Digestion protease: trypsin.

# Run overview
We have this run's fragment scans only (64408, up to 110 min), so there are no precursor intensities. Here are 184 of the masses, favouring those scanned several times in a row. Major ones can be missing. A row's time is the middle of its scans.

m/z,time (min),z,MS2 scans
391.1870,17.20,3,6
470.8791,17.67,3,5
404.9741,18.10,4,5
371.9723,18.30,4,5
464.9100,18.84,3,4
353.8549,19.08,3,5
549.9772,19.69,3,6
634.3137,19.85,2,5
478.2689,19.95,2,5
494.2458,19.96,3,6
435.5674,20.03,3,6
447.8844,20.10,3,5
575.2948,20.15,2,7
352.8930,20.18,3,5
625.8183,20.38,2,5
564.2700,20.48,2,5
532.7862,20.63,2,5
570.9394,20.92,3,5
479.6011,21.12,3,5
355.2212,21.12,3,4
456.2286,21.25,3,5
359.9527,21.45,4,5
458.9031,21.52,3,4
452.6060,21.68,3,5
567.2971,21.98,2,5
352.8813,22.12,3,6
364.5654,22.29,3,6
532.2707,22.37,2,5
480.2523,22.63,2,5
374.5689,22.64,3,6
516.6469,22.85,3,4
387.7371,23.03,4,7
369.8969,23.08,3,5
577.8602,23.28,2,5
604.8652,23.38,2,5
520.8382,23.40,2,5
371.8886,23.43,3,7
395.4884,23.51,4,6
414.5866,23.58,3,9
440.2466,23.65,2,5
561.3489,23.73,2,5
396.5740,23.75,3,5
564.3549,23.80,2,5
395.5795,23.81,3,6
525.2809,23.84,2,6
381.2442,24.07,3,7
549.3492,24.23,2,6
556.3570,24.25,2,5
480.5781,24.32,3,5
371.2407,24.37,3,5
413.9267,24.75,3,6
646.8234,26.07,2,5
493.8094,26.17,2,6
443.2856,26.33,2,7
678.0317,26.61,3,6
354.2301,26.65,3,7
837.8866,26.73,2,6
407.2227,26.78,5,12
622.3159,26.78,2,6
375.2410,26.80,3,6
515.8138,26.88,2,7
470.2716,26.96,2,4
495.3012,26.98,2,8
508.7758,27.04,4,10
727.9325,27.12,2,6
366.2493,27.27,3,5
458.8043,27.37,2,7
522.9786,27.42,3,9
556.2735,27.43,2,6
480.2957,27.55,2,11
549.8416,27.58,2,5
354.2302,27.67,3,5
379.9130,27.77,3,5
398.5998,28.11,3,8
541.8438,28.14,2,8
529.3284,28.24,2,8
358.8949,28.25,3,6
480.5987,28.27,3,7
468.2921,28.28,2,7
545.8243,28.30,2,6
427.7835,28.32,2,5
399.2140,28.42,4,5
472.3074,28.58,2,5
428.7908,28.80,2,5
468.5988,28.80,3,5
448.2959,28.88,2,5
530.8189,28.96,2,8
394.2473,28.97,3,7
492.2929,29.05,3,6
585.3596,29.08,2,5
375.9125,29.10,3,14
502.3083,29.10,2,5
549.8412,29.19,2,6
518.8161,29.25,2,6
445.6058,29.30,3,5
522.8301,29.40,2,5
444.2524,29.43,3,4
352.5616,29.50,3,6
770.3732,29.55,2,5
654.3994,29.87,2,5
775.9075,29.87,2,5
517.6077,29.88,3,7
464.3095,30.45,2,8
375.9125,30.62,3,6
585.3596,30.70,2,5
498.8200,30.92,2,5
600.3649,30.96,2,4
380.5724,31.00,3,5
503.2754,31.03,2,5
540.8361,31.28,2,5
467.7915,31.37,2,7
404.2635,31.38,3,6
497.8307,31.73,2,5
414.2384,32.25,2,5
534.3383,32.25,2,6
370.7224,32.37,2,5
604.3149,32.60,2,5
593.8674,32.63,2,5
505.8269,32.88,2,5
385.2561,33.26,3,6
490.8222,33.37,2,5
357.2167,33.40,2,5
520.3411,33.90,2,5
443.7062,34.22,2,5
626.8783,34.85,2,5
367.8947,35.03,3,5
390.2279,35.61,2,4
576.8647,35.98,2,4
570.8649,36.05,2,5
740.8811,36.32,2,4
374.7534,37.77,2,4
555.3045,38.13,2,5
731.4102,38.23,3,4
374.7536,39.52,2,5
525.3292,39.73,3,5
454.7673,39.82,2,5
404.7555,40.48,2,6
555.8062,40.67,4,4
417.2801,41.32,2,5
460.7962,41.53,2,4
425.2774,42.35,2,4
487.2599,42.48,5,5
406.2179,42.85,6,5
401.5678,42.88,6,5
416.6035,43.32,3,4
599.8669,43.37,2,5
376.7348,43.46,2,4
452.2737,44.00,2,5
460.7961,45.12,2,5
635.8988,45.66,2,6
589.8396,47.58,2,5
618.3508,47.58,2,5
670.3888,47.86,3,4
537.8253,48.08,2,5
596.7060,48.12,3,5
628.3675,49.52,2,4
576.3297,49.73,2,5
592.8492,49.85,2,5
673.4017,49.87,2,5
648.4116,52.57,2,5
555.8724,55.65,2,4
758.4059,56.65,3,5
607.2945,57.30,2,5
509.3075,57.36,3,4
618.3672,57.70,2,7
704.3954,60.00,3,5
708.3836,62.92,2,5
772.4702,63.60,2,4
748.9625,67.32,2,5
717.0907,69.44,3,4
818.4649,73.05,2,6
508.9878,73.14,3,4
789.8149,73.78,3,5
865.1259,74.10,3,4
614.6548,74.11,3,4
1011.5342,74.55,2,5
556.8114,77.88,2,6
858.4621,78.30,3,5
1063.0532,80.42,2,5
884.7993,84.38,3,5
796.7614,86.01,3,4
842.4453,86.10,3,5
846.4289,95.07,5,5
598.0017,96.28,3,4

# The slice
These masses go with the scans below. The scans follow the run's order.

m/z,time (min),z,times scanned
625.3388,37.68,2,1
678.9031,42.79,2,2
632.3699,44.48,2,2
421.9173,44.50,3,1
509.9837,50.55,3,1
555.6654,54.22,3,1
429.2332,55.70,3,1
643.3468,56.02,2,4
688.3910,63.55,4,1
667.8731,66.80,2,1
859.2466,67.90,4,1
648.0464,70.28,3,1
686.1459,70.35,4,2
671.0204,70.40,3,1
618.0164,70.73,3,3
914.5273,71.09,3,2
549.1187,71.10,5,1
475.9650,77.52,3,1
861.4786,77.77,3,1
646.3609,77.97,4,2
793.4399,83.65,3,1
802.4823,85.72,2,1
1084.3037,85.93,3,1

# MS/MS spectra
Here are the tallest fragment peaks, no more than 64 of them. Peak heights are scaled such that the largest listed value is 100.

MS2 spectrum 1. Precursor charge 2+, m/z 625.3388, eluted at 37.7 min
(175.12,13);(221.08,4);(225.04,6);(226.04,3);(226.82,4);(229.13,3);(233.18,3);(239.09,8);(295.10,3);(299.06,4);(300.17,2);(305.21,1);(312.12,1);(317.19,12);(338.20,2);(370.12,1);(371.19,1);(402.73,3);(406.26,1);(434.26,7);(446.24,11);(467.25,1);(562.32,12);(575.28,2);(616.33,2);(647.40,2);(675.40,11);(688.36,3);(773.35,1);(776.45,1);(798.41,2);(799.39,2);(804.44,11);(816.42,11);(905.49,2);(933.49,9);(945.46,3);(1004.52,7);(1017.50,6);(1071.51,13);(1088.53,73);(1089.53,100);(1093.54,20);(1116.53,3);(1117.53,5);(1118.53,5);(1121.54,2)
Leading candidate: (tmtpro)-EQIEEAAR
Match confidence: firm, 99%
Fragment matches: 175.12 y1, 317.19 y3, 446.24 y4, 575.28 y5, 688.36 y6, 816.42 y7, 434.26 b1, 562.32 b2, 675.40 b3, 804.44 b4, 933.49 b5, 1004.52 b6, 229.13 y2-NH3, 300.17 y3-NH3, 798.41 y7-H2O, 799.39 y7-NH3, 406.26 a1, 647.40 a3, 776.45 a4, 905.49 a5, 616.33 precursor-H2O^2+, 371.19 internal QIE, 305.21 intact tag

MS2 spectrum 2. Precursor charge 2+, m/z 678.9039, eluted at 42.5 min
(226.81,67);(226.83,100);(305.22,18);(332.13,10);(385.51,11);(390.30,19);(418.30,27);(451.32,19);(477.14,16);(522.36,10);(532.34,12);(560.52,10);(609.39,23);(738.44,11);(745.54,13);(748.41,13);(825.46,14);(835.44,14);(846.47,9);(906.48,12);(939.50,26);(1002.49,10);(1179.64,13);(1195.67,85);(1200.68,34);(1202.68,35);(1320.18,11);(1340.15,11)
Leading candidate: (tmtpro)-LNSESAK(tmtpro)
Match confidence: firm, 99%
Fragment matches: 451.32 y1, 522.36 y2, 609.39 y3, 738.44 y4, 825.46 y5, 939.50 y6, 418.30 b1, 532.34 b2, 748.41 b4, 835.44 b5, 906.48 b6, 390.30 a1, 305.22 intact tag

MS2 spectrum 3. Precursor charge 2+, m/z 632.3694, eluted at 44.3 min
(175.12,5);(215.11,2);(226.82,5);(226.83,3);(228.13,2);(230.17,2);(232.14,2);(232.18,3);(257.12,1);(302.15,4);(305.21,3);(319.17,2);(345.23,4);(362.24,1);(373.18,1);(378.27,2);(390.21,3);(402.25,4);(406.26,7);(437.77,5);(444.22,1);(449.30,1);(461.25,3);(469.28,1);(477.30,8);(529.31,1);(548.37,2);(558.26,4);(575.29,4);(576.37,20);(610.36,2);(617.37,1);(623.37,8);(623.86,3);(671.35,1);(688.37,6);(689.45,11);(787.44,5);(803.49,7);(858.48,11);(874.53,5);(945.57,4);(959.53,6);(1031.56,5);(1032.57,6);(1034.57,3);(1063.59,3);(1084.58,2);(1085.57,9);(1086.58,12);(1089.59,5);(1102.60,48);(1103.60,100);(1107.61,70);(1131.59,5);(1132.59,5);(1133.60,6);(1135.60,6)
Leading candidate: (tmtpro)-TAVINAASGR
Match confidence: firm, 99%
Fragment matches: 175.12 y1, 232.14 y2, 319.17 y3, 390.21 y4, 461.25 y5, 575.29 y6, 688.37 y7, 787.44 y8, 858.48 y9, 406.26 b1, 477.30 b2, 576.37 b3, 689.45 b4, 803.49 b5, 874.53 b6, 945.57 b7, 215.11 y2-NH3, 302.15 y3-NH3, 373.18 y4-NH3, 444.22 y5-NH3, 558.26 y6-NH3, 671.35 y7-NH3, 378.27 a1, 449.30 a2, 548.37 a3, 623.37 precursor-H2O^2+, 623.86 precursor-NH3^2+, 257.12 internal NAA, 305.21 intact tag

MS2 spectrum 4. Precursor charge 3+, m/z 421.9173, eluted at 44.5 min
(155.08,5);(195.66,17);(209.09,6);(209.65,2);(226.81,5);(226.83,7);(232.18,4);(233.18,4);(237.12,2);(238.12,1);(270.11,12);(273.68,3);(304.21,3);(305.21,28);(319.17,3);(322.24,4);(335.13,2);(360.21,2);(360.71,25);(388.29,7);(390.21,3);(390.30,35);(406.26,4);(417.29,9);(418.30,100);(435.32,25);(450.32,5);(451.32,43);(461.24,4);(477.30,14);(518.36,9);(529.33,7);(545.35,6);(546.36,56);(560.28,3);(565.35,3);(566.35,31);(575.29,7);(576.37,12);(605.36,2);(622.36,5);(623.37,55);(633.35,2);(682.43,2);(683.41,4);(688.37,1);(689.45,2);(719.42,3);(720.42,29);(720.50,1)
Same neutral mass as scan 3, in a different charge state and at about the same time. The peaks in common include scan 3's b2, b3, b4, y3, y4, y5, y6 and y7.
Leading candidate: (tmtpro)-TAVINAASGR
Match confidence: good, 90%
Fragment matches: 319.17 y3, 390.21 y4, 461.24 y5, 575.29 y6, 688.37 y7, 406.26 b1, 477.30 b2, 576.37 b3, 689.45 b4, 305.21 intact tag

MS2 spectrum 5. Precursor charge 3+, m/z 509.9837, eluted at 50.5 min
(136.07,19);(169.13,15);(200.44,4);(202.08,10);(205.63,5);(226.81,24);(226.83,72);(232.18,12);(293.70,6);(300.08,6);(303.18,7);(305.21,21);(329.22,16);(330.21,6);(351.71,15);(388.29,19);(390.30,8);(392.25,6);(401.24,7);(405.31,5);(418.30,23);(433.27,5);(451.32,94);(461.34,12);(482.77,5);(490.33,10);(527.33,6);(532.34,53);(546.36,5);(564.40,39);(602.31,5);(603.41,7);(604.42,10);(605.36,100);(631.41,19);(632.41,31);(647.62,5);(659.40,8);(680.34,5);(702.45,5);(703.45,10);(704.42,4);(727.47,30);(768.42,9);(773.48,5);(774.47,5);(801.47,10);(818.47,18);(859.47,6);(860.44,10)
Leading candidate: K(tmtpro)GDPVYLK(tmtpro)
Match confidence: fair, 70%
Other candidates: (tmtpro)-KGDPVYLK(tmtpro) [speculative, 15%]; other [speculative, 15%]
These differ only in where the modification sits.
Fragment matches under the best match: 451.32 y1, 564.40 y2, 727.47 y3, 490.33 b2, 605.36 b3, 303.18 b3^2+, 351.71 b4^2+, 801.47 b5, 401.24 b5^2+, 482.77 b6^2+, 405.31 a1, 773.48 a5, 136.07 Imm-Y, 305.21 intact tag

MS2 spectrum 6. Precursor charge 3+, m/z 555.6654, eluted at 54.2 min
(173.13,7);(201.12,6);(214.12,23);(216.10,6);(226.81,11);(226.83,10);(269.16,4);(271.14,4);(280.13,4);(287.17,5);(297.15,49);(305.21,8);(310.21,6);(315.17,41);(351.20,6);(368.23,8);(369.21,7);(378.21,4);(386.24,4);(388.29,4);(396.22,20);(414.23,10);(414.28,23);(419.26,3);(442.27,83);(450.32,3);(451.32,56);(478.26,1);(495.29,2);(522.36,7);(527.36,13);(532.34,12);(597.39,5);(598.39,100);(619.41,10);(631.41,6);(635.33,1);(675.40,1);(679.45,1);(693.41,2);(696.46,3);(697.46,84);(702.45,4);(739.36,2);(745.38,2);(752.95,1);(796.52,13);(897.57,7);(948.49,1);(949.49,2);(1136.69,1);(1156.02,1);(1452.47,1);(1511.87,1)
Leading candidate: (tmtpro)-NLVATGADPAK(tmtpro)
Match confidence: good, 90%
Fragment matches: 451.32 y1, 522.36 y2, 619.41 y3, 310.21 y3^2+, 419.26 b1, 532.34 b2, 631.41 b3, 702.45 b4, 305.21 intact tag

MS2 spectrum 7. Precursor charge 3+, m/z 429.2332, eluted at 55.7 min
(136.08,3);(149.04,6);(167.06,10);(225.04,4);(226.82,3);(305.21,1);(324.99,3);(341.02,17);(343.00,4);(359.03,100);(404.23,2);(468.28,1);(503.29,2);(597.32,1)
Leading candidate: (tmtpro)-YEWVQTR
Match confidence: good, 90%
Fragment matches: 404.23 y3, 503.29 y4, 468.28 b1, 597.32 b2, 136.08 Imm-Y, 305.21 intact tag

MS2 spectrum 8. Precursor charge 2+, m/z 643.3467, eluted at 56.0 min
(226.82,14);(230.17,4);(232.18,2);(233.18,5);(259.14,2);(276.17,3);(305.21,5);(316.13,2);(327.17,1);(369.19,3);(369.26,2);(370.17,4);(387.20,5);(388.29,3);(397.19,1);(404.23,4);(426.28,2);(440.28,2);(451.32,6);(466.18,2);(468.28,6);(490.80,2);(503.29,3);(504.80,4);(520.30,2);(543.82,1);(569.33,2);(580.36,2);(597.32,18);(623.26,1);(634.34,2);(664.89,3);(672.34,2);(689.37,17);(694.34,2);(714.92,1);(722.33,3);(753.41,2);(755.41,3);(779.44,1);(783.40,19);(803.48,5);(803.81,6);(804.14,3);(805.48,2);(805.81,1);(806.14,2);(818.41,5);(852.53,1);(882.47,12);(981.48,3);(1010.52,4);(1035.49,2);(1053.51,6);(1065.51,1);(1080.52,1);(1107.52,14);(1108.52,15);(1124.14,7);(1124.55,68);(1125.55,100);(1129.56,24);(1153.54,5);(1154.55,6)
The same neutral mass as scan 7, in a different charge state and at about the same time. Shared peaks include scan 7's b1, b2, y3 and y4.
Leading candidate: (tmtpro)-YEWVQTR
Match confidence: firm, 99%
Fragment matches: 276.17 y2, 404.23 y3, 503.29 y4, 689.37 y5, 818.41 y6, 468.28 b1, 597.32 b2, 783.40 b3, 882.47 b4, 1010.52 b5, 259.14 y2-NH3, 387.20 y3-NH3, 672.34 y5-NH3, 440.28 a1, 569.33 a2, 755.41 a3, 634.34 precursor-H2O^2+, 305.21 intact tag

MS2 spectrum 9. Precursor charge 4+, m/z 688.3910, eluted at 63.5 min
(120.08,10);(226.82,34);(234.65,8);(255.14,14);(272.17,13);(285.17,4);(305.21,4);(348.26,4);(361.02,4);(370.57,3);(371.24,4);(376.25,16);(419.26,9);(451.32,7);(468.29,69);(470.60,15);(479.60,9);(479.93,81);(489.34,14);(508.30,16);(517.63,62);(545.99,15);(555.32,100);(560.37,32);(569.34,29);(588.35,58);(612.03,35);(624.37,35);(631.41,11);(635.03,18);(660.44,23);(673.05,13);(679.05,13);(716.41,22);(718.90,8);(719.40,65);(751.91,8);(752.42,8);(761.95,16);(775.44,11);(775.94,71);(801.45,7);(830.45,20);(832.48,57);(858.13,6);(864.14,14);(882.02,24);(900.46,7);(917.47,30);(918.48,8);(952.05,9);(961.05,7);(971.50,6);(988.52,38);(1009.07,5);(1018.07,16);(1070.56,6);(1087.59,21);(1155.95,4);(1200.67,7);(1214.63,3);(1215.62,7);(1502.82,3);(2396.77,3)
Leading candidate: (tmtpro)-RDK(tmtpro)EGNEIIVASNFTPVPR
Match confidence: firm, 99%
Fragment matches: 272.17 y2, 371.24 y3, 468.29 y4, 234.65 y4^2+, 569.34 y5, 285.17 y5^2+, 716.41 y6, 830.45 y7, 988.52 y9, 1087.59 y10, 1200.67 y11, 719.40 b7^2+, 479.93 b7^3+, 775.94 b8^2+, 517.63 b8^3+, 832.48 b9^2+, 555.32 b9^3+, 882.02 b10^2+, 588.35 b10^3+, 612.03 b11^3+, 961.05 b12^2+, 1018.07 b13^2+, 679.05 b13^3+, 255.14 y2-NH3, 900.46 y8-NH3, 971.50 y9-NH3, 1070.56 y10-NH3, 952.05 b12-H2O^2+, 1009.07 b13-H2O^2+, 120.08 Imm-F, 305.21 intact tag

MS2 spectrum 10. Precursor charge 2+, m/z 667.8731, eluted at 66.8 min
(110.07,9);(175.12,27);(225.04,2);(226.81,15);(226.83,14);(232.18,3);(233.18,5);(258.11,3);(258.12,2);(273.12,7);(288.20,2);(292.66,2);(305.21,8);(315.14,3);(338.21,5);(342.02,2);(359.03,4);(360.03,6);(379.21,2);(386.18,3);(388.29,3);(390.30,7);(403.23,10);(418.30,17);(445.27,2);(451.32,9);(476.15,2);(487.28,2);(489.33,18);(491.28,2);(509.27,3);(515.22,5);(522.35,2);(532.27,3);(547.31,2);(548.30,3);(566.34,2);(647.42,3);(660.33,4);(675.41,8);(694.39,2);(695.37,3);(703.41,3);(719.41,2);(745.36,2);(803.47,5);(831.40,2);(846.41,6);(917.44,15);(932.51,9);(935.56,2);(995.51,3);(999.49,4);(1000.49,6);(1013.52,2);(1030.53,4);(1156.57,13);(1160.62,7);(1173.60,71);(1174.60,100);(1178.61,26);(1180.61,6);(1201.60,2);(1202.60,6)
Leading candidate: (tmtpro)-IAWQEIDR
Match confidence: firm, 99%
Fragment matches: 175.12 y1, 403.23 y3, 532.27 y4, 660.33 y5, 846.41 y6, 917.44 y7, 418.30 b1, 489.33 b2, 675.41 b3, 803.47 b4, 932.51 b5, 1160.62 b7, 273.12 y2-NH3, 258.12 y4-NH3^2+, 390.30 a1, 647.42 a3, 386.18 internal AWQ, 515.22 internal AWQE, 305.21 intact tag

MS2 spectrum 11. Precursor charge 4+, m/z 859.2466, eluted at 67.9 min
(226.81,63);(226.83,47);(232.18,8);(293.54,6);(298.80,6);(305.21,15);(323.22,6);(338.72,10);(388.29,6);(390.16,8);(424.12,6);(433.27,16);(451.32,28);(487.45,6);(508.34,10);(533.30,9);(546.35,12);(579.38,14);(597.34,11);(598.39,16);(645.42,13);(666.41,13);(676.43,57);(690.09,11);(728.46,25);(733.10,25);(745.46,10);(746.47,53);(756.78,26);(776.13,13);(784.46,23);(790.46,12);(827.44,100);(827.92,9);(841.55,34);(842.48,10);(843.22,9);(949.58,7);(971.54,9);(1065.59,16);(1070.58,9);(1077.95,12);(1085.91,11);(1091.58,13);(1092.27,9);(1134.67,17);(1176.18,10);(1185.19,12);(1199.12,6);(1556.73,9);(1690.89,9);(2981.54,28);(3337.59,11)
Leading candidate: (tmtpro)-K(tmtpro)TAQELDK(tmtpro)AVAEATPYEPAGK(tmtpro)
Match confidence: firm, 99%
Fragment matches: 451.32 y1, 508.34 y2, 579.38 y3, 676.43 y4, 338.72 y4^2+, 1065.59 y7, 533.30 y7^2+, 949.58 b9^2+, 666.41 b10^3+, 690.09 b11^3+, 733.10 b12^3+, 1134.67 b13^2+, 756.78 b13^3+, 1185.19 b14^2+, 790.46 b14^3+, 1176.18 b14-H2O^2+, 390.16 internal PYE, 305.21 intact tag

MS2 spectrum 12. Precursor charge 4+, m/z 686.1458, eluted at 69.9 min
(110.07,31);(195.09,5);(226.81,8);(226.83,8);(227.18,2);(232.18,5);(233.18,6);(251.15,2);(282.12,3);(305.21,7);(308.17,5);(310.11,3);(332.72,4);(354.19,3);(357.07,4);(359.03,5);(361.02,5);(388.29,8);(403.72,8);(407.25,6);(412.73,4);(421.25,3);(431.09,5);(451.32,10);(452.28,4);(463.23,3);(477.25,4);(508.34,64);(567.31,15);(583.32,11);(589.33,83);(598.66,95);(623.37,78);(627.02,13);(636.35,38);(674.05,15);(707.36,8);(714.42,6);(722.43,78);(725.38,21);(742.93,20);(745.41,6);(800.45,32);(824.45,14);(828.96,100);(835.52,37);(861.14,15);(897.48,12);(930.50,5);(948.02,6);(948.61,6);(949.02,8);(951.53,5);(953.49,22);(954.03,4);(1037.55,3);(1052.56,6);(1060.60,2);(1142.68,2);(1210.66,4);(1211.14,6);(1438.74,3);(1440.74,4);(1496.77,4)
Leading candidate: (tmtpro)-FDGTVEVK(tmtpro)DGHLIVN(deam)GK(tmtpro)
Match confidence: firm, 99%
Fragment matches: 451.32 y1, 508.34 y2, 623.37 y3, 722.43 y4, 835.52 y5, 948.61 y6, 1142.68 y8, 452.28 b1, 567.31 b2, 725.38 b4, 824.45 b5, 953.49 b6, 1052.56 b7, 742.93 b8^2+, 800.45 b9^2+, 828.96 b10^2+, 897.48 b11^2+, 598.66 b11^3+, 954.03 b12^2+, 636.35 b12^3+, 674.05 b13^3+, 745.41 b15^3+, 195.09 internal GH, 227.18 internal LI, 251.15 internal HL, 308.17 internal GHL, 310.11 internal DGH, 110.07 Imm-H, 305.21 intact tag

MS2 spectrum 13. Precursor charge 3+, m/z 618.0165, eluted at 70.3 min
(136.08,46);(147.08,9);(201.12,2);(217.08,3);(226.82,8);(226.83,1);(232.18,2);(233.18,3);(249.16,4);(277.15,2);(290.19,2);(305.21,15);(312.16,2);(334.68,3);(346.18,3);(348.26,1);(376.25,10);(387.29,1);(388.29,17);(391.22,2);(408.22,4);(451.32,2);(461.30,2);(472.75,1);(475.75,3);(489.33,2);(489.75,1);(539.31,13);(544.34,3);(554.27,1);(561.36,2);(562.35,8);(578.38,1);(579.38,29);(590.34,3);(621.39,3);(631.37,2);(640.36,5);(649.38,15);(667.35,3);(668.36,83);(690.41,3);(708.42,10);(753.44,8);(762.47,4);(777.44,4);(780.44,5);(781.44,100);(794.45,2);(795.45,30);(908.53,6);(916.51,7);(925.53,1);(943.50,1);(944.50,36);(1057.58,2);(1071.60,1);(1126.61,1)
Leading candidate: (tmtpro)-AYELYLSEK(tmtpro)Q
Match confidence: firm, 99%
Fragment matches: 147.08 y1, 579.38 y2, 290.19 y2^2+, 708.42 y3, 795.45 y4, 908.53 y5, 1071.60 y6, 376.25 b1, 539.31 b2, 668.36 b3, 781.44 b4, 944.50 b5, 1057.58 b6, 561.36 y2-H2O, 562.35 y2-NH3, 690.41 y3-H2O, 777.44 y4-H2O, 1126.61 b7-H2O, 348.26 a1, 640.36 a3, 753.44 a4, 916.51 a5, 201.12 internal LS, 217.08 internal SE, 249.16 internal LY-CO, 277.15 internal LY, 631.37 internal SEK(tmtpro)-H2O, 649.38 internal SEK(tmtpro), 762.47 internal LSEK(tmtpro), 136.08 Imm-Y, 305.21 intact tag

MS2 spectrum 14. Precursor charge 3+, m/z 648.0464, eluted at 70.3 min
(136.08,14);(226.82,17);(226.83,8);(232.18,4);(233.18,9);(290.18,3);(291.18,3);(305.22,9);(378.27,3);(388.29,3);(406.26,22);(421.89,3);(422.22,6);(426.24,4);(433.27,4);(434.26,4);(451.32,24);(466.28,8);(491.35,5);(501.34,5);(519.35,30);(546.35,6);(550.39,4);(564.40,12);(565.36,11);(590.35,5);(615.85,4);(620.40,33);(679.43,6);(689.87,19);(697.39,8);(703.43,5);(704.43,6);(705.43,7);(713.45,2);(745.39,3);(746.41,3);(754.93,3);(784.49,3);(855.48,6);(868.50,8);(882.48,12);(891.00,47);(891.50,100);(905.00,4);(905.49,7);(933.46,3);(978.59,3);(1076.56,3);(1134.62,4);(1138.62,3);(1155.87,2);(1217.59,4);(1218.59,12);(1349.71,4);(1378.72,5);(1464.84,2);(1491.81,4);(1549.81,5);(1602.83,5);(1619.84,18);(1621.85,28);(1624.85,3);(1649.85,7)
Leading candidate: (tmtpro)-EFNRLQ(deam)GIDLK(tmtpro)
Match confidence: good, 95%
Fragment matches: 451.32 y1, 564.40 y2, 679.43 y3, 978.59 y6, 754.93 y10^2+, 434.26 b1, 426.24 b4^2+, 1378.72 b9, 689.87 b9^2+, 1491.81 b10, 746.41 b10^2+, 1076.56 b6-NH3, 406.26 a1, 305.22 intact tag

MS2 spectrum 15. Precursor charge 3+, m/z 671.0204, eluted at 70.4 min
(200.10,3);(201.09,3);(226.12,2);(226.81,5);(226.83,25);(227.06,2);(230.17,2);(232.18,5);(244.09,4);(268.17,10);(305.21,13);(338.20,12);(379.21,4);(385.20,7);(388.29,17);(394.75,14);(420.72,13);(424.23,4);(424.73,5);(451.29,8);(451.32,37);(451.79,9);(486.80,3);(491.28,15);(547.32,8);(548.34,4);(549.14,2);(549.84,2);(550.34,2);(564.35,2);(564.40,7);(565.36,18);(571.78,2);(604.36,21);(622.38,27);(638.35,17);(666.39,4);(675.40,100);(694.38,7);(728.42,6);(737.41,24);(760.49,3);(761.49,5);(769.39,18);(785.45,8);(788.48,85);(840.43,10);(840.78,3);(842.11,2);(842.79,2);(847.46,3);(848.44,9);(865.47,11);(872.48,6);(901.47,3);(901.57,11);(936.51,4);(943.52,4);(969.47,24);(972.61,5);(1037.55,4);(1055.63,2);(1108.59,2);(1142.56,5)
Leading candidate: (tmtpro)-GFEMAEVASGYNK(tmtpro)
Match confidence: firm, 98%
Fragment matches: 451.32 y1, 565.36 y2, 728.42 y3, 785.45 y4, 872.48 y5, 943.52 y6, 638.35 b3, 769.39 b4, 840.43 b5, 969.47 b6, 548.34 y2-NH3, 305.21 intact tag

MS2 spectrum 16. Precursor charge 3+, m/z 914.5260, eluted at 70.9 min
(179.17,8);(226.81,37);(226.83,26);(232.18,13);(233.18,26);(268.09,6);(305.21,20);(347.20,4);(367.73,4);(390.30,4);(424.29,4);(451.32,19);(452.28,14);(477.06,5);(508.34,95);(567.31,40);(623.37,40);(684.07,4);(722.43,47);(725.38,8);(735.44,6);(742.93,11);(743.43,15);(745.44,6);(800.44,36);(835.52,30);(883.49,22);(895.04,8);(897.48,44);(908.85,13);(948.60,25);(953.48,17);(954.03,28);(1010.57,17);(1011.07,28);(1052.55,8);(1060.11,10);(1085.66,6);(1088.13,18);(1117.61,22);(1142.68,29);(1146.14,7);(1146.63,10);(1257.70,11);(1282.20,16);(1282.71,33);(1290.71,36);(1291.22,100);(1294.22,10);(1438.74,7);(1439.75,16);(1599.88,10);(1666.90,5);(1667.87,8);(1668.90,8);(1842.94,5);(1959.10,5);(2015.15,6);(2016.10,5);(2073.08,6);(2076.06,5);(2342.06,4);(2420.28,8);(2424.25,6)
Same neutral mass as scan 12, in a different charge state. Recurring here: scan 12's b12^2+, y1, y2, y3, y4, y5, y6 and y8.
Leading candidate: (tmtpro)-FDGTVEVK(tmtpro)DGHLIVN(deam)GK(tmtpro)
Match confidence: firm, 99%
Fragment matches: 451.32 y1, 508.34 y2, 623.37 y3, 722.43 y4, 835.52 y5, 948.60 y6, 1085.66 y7, 1142.68 y8, 1257.70 y9, 895.04 y11^2+, 1088.13 y15^2+, 452.28 b1, 567.31 b2, 725.38 b4, 953.48 b6, 1052.55 b7, 742.93 b8^2+, 1599.88 b9, 800.44 b9^2+, 897.48 b11^2+, 954.03 b12^2+, 1010.57 b13^2+, 1060.11 b14^2+, 1117.61 b15^2+, 424.29 a1, 908.85 precursor-NH3^3+, 305.21 intact tag, 743.43 b8^2+ iso1, 1011.07 b13^2+ iso1

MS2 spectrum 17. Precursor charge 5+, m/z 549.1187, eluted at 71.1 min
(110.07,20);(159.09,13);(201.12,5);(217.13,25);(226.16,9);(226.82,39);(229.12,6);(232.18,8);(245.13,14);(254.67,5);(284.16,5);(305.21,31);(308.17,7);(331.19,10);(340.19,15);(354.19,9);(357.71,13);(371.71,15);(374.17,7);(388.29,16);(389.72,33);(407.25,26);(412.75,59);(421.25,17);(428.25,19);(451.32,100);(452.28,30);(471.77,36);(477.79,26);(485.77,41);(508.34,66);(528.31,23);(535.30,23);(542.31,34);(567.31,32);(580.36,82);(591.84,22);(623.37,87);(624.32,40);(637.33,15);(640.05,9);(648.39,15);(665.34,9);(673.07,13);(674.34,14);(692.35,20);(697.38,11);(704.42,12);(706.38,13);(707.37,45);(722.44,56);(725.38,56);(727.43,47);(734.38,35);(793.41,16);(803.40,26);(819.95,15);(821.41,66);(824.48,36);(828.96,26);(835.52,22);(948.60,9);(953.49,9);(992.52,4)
The same neutral mass as scan 16, at another charge and at about the same time. Shared peaks include scan 16's b4, b6, y1, y2, y3, y4, y5 and y6.
Leading candidate: (tmtpro)-FDGTVEVK(tmtpro)DGHLIVN(deam)GK(tmtpro)
Match confidence: firm, 99%
Fragment matches: 451.32 y1, 226.16 y1^2+, 508.34 y2, 254.67 y2^2+, 623.37 y3, 722.44 y4, 835.52 y5, 948.60 y6, 640.05 y12^3+, 673.07 y13^3+, 452.28 b1, 567.31 b2, 725.38 b4, 953.49 b6, 828.96 b10^2+, 704.42 y4-H2O, 707.37 b4-H2O, 819.95 b10-H2O^2+, 697.38 a4, 308.17 internal GHL, 110.07 Imm-H, 305.21 intact tag

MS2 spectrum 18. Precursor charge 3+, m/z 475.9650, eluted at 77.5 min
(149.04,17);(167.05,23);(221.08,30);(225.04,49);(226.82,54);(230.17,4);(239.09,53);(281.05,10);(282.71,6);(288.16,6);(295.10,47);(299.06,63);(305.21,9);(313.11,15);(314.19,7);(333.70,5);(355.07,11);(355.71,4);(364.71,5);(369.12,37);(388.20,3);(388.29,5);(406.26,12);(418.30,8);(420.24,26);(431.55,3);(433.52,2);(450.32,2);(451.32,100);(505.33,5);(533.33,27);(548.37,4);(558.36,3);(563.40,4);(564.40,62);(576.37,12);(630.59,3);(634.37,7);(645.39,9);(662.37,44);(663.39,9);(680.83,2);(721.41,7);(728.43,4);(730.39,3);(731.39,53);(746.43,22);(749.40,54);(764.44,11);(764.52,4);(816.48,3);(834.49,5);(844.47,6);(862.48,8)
Leading candidate: (tmtpro)-DLESILK(tmtpro)
Match confidence: fair, 70%
Other candidates: (tmtpro)-DLESLIK(tmtpro) [speculative, 20%]
Leucine and isoleucine cannot be told apart here.
Fragment matches under the best match: 451.32 y1, 564.40 y2, 282.71 y2^2+, 764.52 y4, 420.24 b1, 533.33 b2, 662.37 b3, 749.40 b4, 862.48 b5, 731.39 b4-H2O, 844.47 b5-H2O, 505.33 a2, 634.37 a3, 721.41 a4, 834.49 a5, 305.21 intact tag

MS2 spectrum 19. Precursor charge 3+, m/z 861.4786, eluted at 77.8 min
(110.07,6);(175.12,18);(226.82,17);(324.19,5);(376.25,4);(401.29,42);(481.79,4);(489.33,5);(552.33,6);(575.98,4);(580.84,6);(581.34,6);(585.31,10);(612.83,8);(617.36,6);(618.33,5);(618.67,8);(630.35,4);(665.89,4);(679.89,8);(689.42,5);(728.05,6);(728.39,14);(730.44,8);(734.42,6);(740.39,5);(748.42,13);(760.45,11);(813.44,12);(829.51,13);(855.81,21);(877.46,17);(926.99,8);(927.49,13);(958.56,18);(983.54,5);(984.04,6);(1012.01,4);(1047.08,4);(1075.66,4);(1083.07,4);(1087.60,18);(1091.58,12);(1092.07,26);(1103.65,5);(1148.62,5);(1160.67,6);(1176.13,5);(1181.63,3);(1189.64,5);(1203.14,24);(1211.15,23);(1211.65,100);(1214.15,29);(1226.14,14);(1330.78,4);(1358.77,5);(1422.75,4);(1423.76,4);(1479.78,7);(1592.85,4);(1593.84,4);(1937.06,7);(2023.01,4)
Leading candidate: (tmtpro)-GERPFVLGPTHEEVITDLIR
Match confidence: firm, 99%
Fragment matches: 175.12 y1, 401.29 y3, 617.36 y5, 730.44 y6, 829.51 y7, 958.56 y8, 1087.60 y9, 612.83 y10^2+, 1422.75 y12, 1479.78 y13, 740.39 y13^2+, 1592.85 y14, 324.19 b3^2+, 1103.65 b7, 552.33 b7^2+, 1160.67 b8, 580.84 b8^2+, 1358.77 b10, 679.89 b10^2+, 748.42 b11^2+, 877.46 b13^2+, 926.99 b14^2+, 983.54 b15^2+, 1091.58 b17^2+, 630.35 b3-NH3, 1083.07 b17-NH3^2+, 1075.66 a7, 1330.78 a10, 855.81 precursor-NH3^3+, 110.07 Imm-H, 581.34 b8^2+ iso1, 927.49 b14^2+ iso1, 984.04 b15^2+ iso1, 1092.07 b17^2+ iso1, 1423.76 y12 iso1

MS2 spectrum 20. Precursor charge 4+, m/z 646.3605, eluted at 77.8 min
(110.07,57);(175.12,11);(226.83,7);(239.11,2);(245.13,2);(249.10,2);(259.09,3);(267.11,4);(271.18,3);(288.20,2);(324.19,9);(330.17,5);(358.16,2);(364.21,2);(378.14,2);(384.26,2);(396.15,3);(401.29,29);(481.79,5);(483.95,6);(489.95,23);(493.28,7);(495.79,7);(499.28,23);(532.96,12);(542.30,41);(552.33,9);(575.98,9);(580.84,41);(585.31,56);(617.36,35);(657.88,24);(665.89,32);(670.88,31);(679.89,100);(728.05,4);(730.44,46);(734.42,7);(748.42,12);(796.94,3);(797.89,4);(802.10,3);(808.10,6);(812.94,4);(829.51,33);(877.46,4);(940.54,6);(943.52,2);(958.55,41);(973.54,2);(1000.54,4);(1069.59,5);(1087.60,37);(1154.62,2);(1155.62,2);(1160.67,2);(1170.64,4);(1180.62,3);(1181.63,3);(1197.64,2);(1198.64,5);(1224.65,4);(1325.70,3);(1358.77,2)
The same neutral mass as scan 19, in a different charge state and at about the same time. The peaks in common include scan 19's b13^2+, y1, y3, y5, y6, y7, y8 and y9.
Leading candidate: (tmtpro)-GERPFVLGPTHEEVITDLIR
Match confidence: firm, 99%
Fragment matches: 175.12 y1, 288.20 y2, 401.29 y3, 617.36 y5, 730.44 y6, 829.51 y7, 958.55 y8, 1087.60 y9, 1224.65 y10, 1325.70 y11, 796.94 y14^2+, 324.19 b3^2+, 495.79 b6^2+, 552.33 b7^2+, 1160.67 b8, 580.84 b8^2+, 1358.77 b10, 679.89 b10^2+, 748.42 b11^2+, 499.28 b11^3+, 812.94 b12^2+, 542.30 b12^3+, 877.46 b13^2+, 585.31 b13^3+, 728.05 b17^3+, 271.18 y2-NH3, 384.26 y3-NH3, 940.54 y8-H2O, 1069.59 y9-H2O, 364.21 b4-NH3^2+, 973.54 b6-NH3, 670.88 b10-H2O^2+, 239.11 internal TH, 245.13 internal PF, 249.10 internal HE-H2O, 259.09 internal EE, 267.11 internal HE, 330.17 internal ITD, 358.16 internal EEV, 378.14 internal HEE-H2O, 396.15 internal HEE, 110.07 Imm-H

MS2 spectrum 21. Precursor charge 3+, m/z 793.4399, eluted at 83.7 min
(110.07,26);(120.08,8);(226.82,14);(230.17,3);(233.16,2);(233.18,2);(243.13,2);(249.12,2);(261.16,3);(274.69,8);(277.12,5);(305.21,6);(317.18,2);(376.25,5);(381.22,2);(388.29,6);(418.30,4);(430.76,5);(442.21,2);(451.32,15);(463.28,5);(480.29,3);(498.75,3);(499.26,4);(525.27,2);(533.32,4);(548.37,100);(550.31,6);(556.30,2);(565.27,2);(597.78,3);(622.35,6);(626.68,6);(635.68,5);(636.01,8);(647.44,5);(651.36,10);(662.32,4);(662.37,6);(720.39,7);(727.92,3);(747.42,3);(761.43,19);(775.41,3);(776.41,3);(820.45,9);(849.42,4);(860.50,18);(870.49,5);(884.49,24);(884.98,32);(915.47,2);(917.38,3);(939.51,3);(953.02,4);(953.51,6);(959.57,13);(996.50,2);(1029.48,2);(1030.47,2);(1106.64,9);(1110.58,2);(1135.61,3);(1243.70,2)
Leading candidate: (tmtpro)-IDEVVVFHPLGEQHIASIA
Match confidence: firm, 99%
Fragment matches: 1135.61 y11, 418.30 b1, 533.32 b2, 662.37 b3, 761.43 b4, 860.50 b5, 959.57 b6, 1106.64 b7, 1243.70 b8, 622.35 b8^2+, 820.45 b12^2+, 884.49 b13^2+, 953.02 b14^2+, 525.27 internal PLGEQ, 110.07 Imm-H, 120.08 Imm-F, 305.21 intact tag, 884.98 b13^2+ iso1, 953.51 b14^2+ iso1

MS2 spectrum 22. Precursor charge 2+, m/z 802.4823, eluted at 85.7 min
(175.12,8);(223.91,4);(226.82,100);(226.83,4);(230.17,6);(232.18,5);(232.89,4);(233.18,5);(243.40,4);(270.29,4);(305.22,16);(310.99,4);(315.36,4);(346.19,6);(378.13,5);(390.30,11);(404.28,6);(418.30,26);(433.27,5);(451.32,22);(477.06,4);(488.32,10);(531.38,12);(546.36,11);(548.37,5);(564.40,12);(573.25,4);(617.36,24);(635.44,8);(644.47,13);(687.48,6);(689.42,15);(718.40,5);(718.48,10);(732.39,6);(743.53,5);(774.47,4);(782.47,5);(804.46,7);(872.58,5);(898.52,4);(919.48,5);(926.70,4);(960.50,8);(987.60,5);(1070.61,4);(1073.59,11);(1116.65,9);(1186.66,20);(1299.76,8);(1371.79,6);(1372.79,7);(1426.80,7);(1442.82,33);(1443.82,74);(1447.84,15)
Leading candidate: (tmtpro)-ILIVEDELVTR
Match confidence: firm, 99%
Fragment matches: 175.12 y1, 488.32 y4, 617.36 y5, 732.39 y6, 960.50 y8, 1073.59 y9, 1186.66 y10, 418.30 b1, 531.38 b2, 644.47 b3, 743.53 b4, 872.58 b5, 987.60 b6, 1116.65 b7, 390.30 a1, 305.22 intact tag

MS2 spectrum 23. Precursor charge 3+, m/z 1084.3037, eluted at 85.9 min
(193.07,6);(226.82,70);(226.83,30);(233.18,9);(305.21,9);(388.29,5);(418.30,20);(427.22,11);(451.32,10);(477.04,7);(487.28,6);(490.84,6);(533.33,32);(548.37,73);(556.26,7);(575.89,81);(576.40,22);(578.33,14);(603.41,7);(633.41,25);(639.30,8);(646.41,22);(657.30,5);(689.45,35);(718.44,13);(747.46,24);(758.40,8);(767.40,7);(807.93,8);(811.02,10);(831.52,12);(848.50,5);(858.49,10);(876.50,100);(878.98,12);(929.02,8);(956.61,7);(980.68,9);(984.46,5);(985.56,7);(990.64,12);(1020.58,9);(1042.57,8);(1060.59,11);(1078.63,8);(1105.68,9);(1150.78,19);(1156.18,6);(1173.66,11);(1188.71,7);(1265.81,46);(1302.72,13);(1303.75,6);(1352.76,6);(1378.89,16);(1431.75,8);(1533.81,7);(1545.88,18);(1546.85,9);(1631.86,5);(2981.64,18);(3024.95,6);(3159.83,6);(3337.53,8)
Leading candidate: (tmtpro)-IDITEPSIEETVQIIN(deam)GLK(tmtpro)PK(tmtpro)
Match confidence: good, 90%
Fragment matches: 451.32 y1, 548.37 y2, 980.68 y3, 490.84 y3^2+, 1150.78 y5, 575.89 y5^2+, 1265.81 y6, 633.41 y6^2+, 1378.89 y7, 418.30 b1, 533.33 b2, 646.41 b3, 747.46 b4, 876.50 b5, 1060.59 b7, 1173.66 b8, 1302.72 b9, 1431.75 b10, 1631.86 b12, 858.49 b5-H2O, 1042.57 b7-H2O, 848.50 a5, 1078.63 precursor-NH3^3+, 427.22 internal EPSI, 556.26 internal PSIEE, 603.41 internal GLK(tmtpro), 718.44 internal N(deam)GLK(tmtpro), 305.21 intact tag

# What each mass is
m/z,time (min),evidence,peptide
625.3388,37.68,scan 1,(tmtpro)-EQIEEAAR
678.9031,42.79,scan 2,(tmtpro)-LNSESAK(tmtpro)
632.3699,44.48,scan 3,(tmtpro)-TAVINAASGR
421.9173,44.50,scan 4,(tmtpro)-TAVINAASGR
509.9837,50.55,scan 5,K(tmtpro)GDPVYLK(tmtpro) (site uncertain)
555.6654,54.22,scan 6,(tmtpro)-NLVATGADPAK(tmtpro)
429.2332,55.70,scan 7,(tmtpro)-YEWVQTR
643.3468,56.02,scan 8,(tmtpro)-YEWVQTR
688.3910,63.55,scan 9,(tmtpro)-RDK(tmtpro)EGNEIIVASNFTPVPR
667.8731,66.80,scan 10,(tmtpro)-IAWQEIDR
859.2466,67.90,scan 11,(tmtpro)-K(tmtpro)TAQELDK(tmtpro)AVAEATPYEPAGK(tmtpro)
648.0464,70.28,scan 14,(tmtpro)-EFNRLQ(deam)GIDLK(tmtpro)
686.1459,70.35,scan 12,(tmtpro)-FDGTVEVK(tmtpro)DGHLIVN(deam)GK(tmtpro)
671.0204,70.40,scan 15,(tmtpro)-GFEMAEVASGYNK(tmtpro)
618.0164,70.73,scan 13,(tmtpro)-AYELYLSEK(tmtpro)Q
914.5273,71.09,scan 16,(tmtpro)-FDGTVEVK(tmtpro)DGHLIVN(deam)GK(tmtpro)
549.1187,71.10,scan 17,(tmtpro)-FDGTVEVK(tmtpro)DGHLIVN(deam)GK(tmtpro)
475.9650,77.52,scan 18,(tmtpro)-DLESILK(tmtpro) (I or L uncertain)
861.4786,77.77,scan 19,(tmtpro)-GERPFVLGPTHEEVITDLIR
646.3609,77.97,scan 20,(tmtpro)-GERPFVLGPTHEEVITDLIR
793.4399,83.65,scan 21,(tmtpro)-IDEVVVFHPLGEQHIASIA
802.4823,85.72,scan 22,(tmtpro)-ILIVEDELVTR
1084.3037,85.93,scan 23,(tmtpro)-IDITEPSIEETVQIIN(deam)GLK(tmtpro)PK(tmtpro)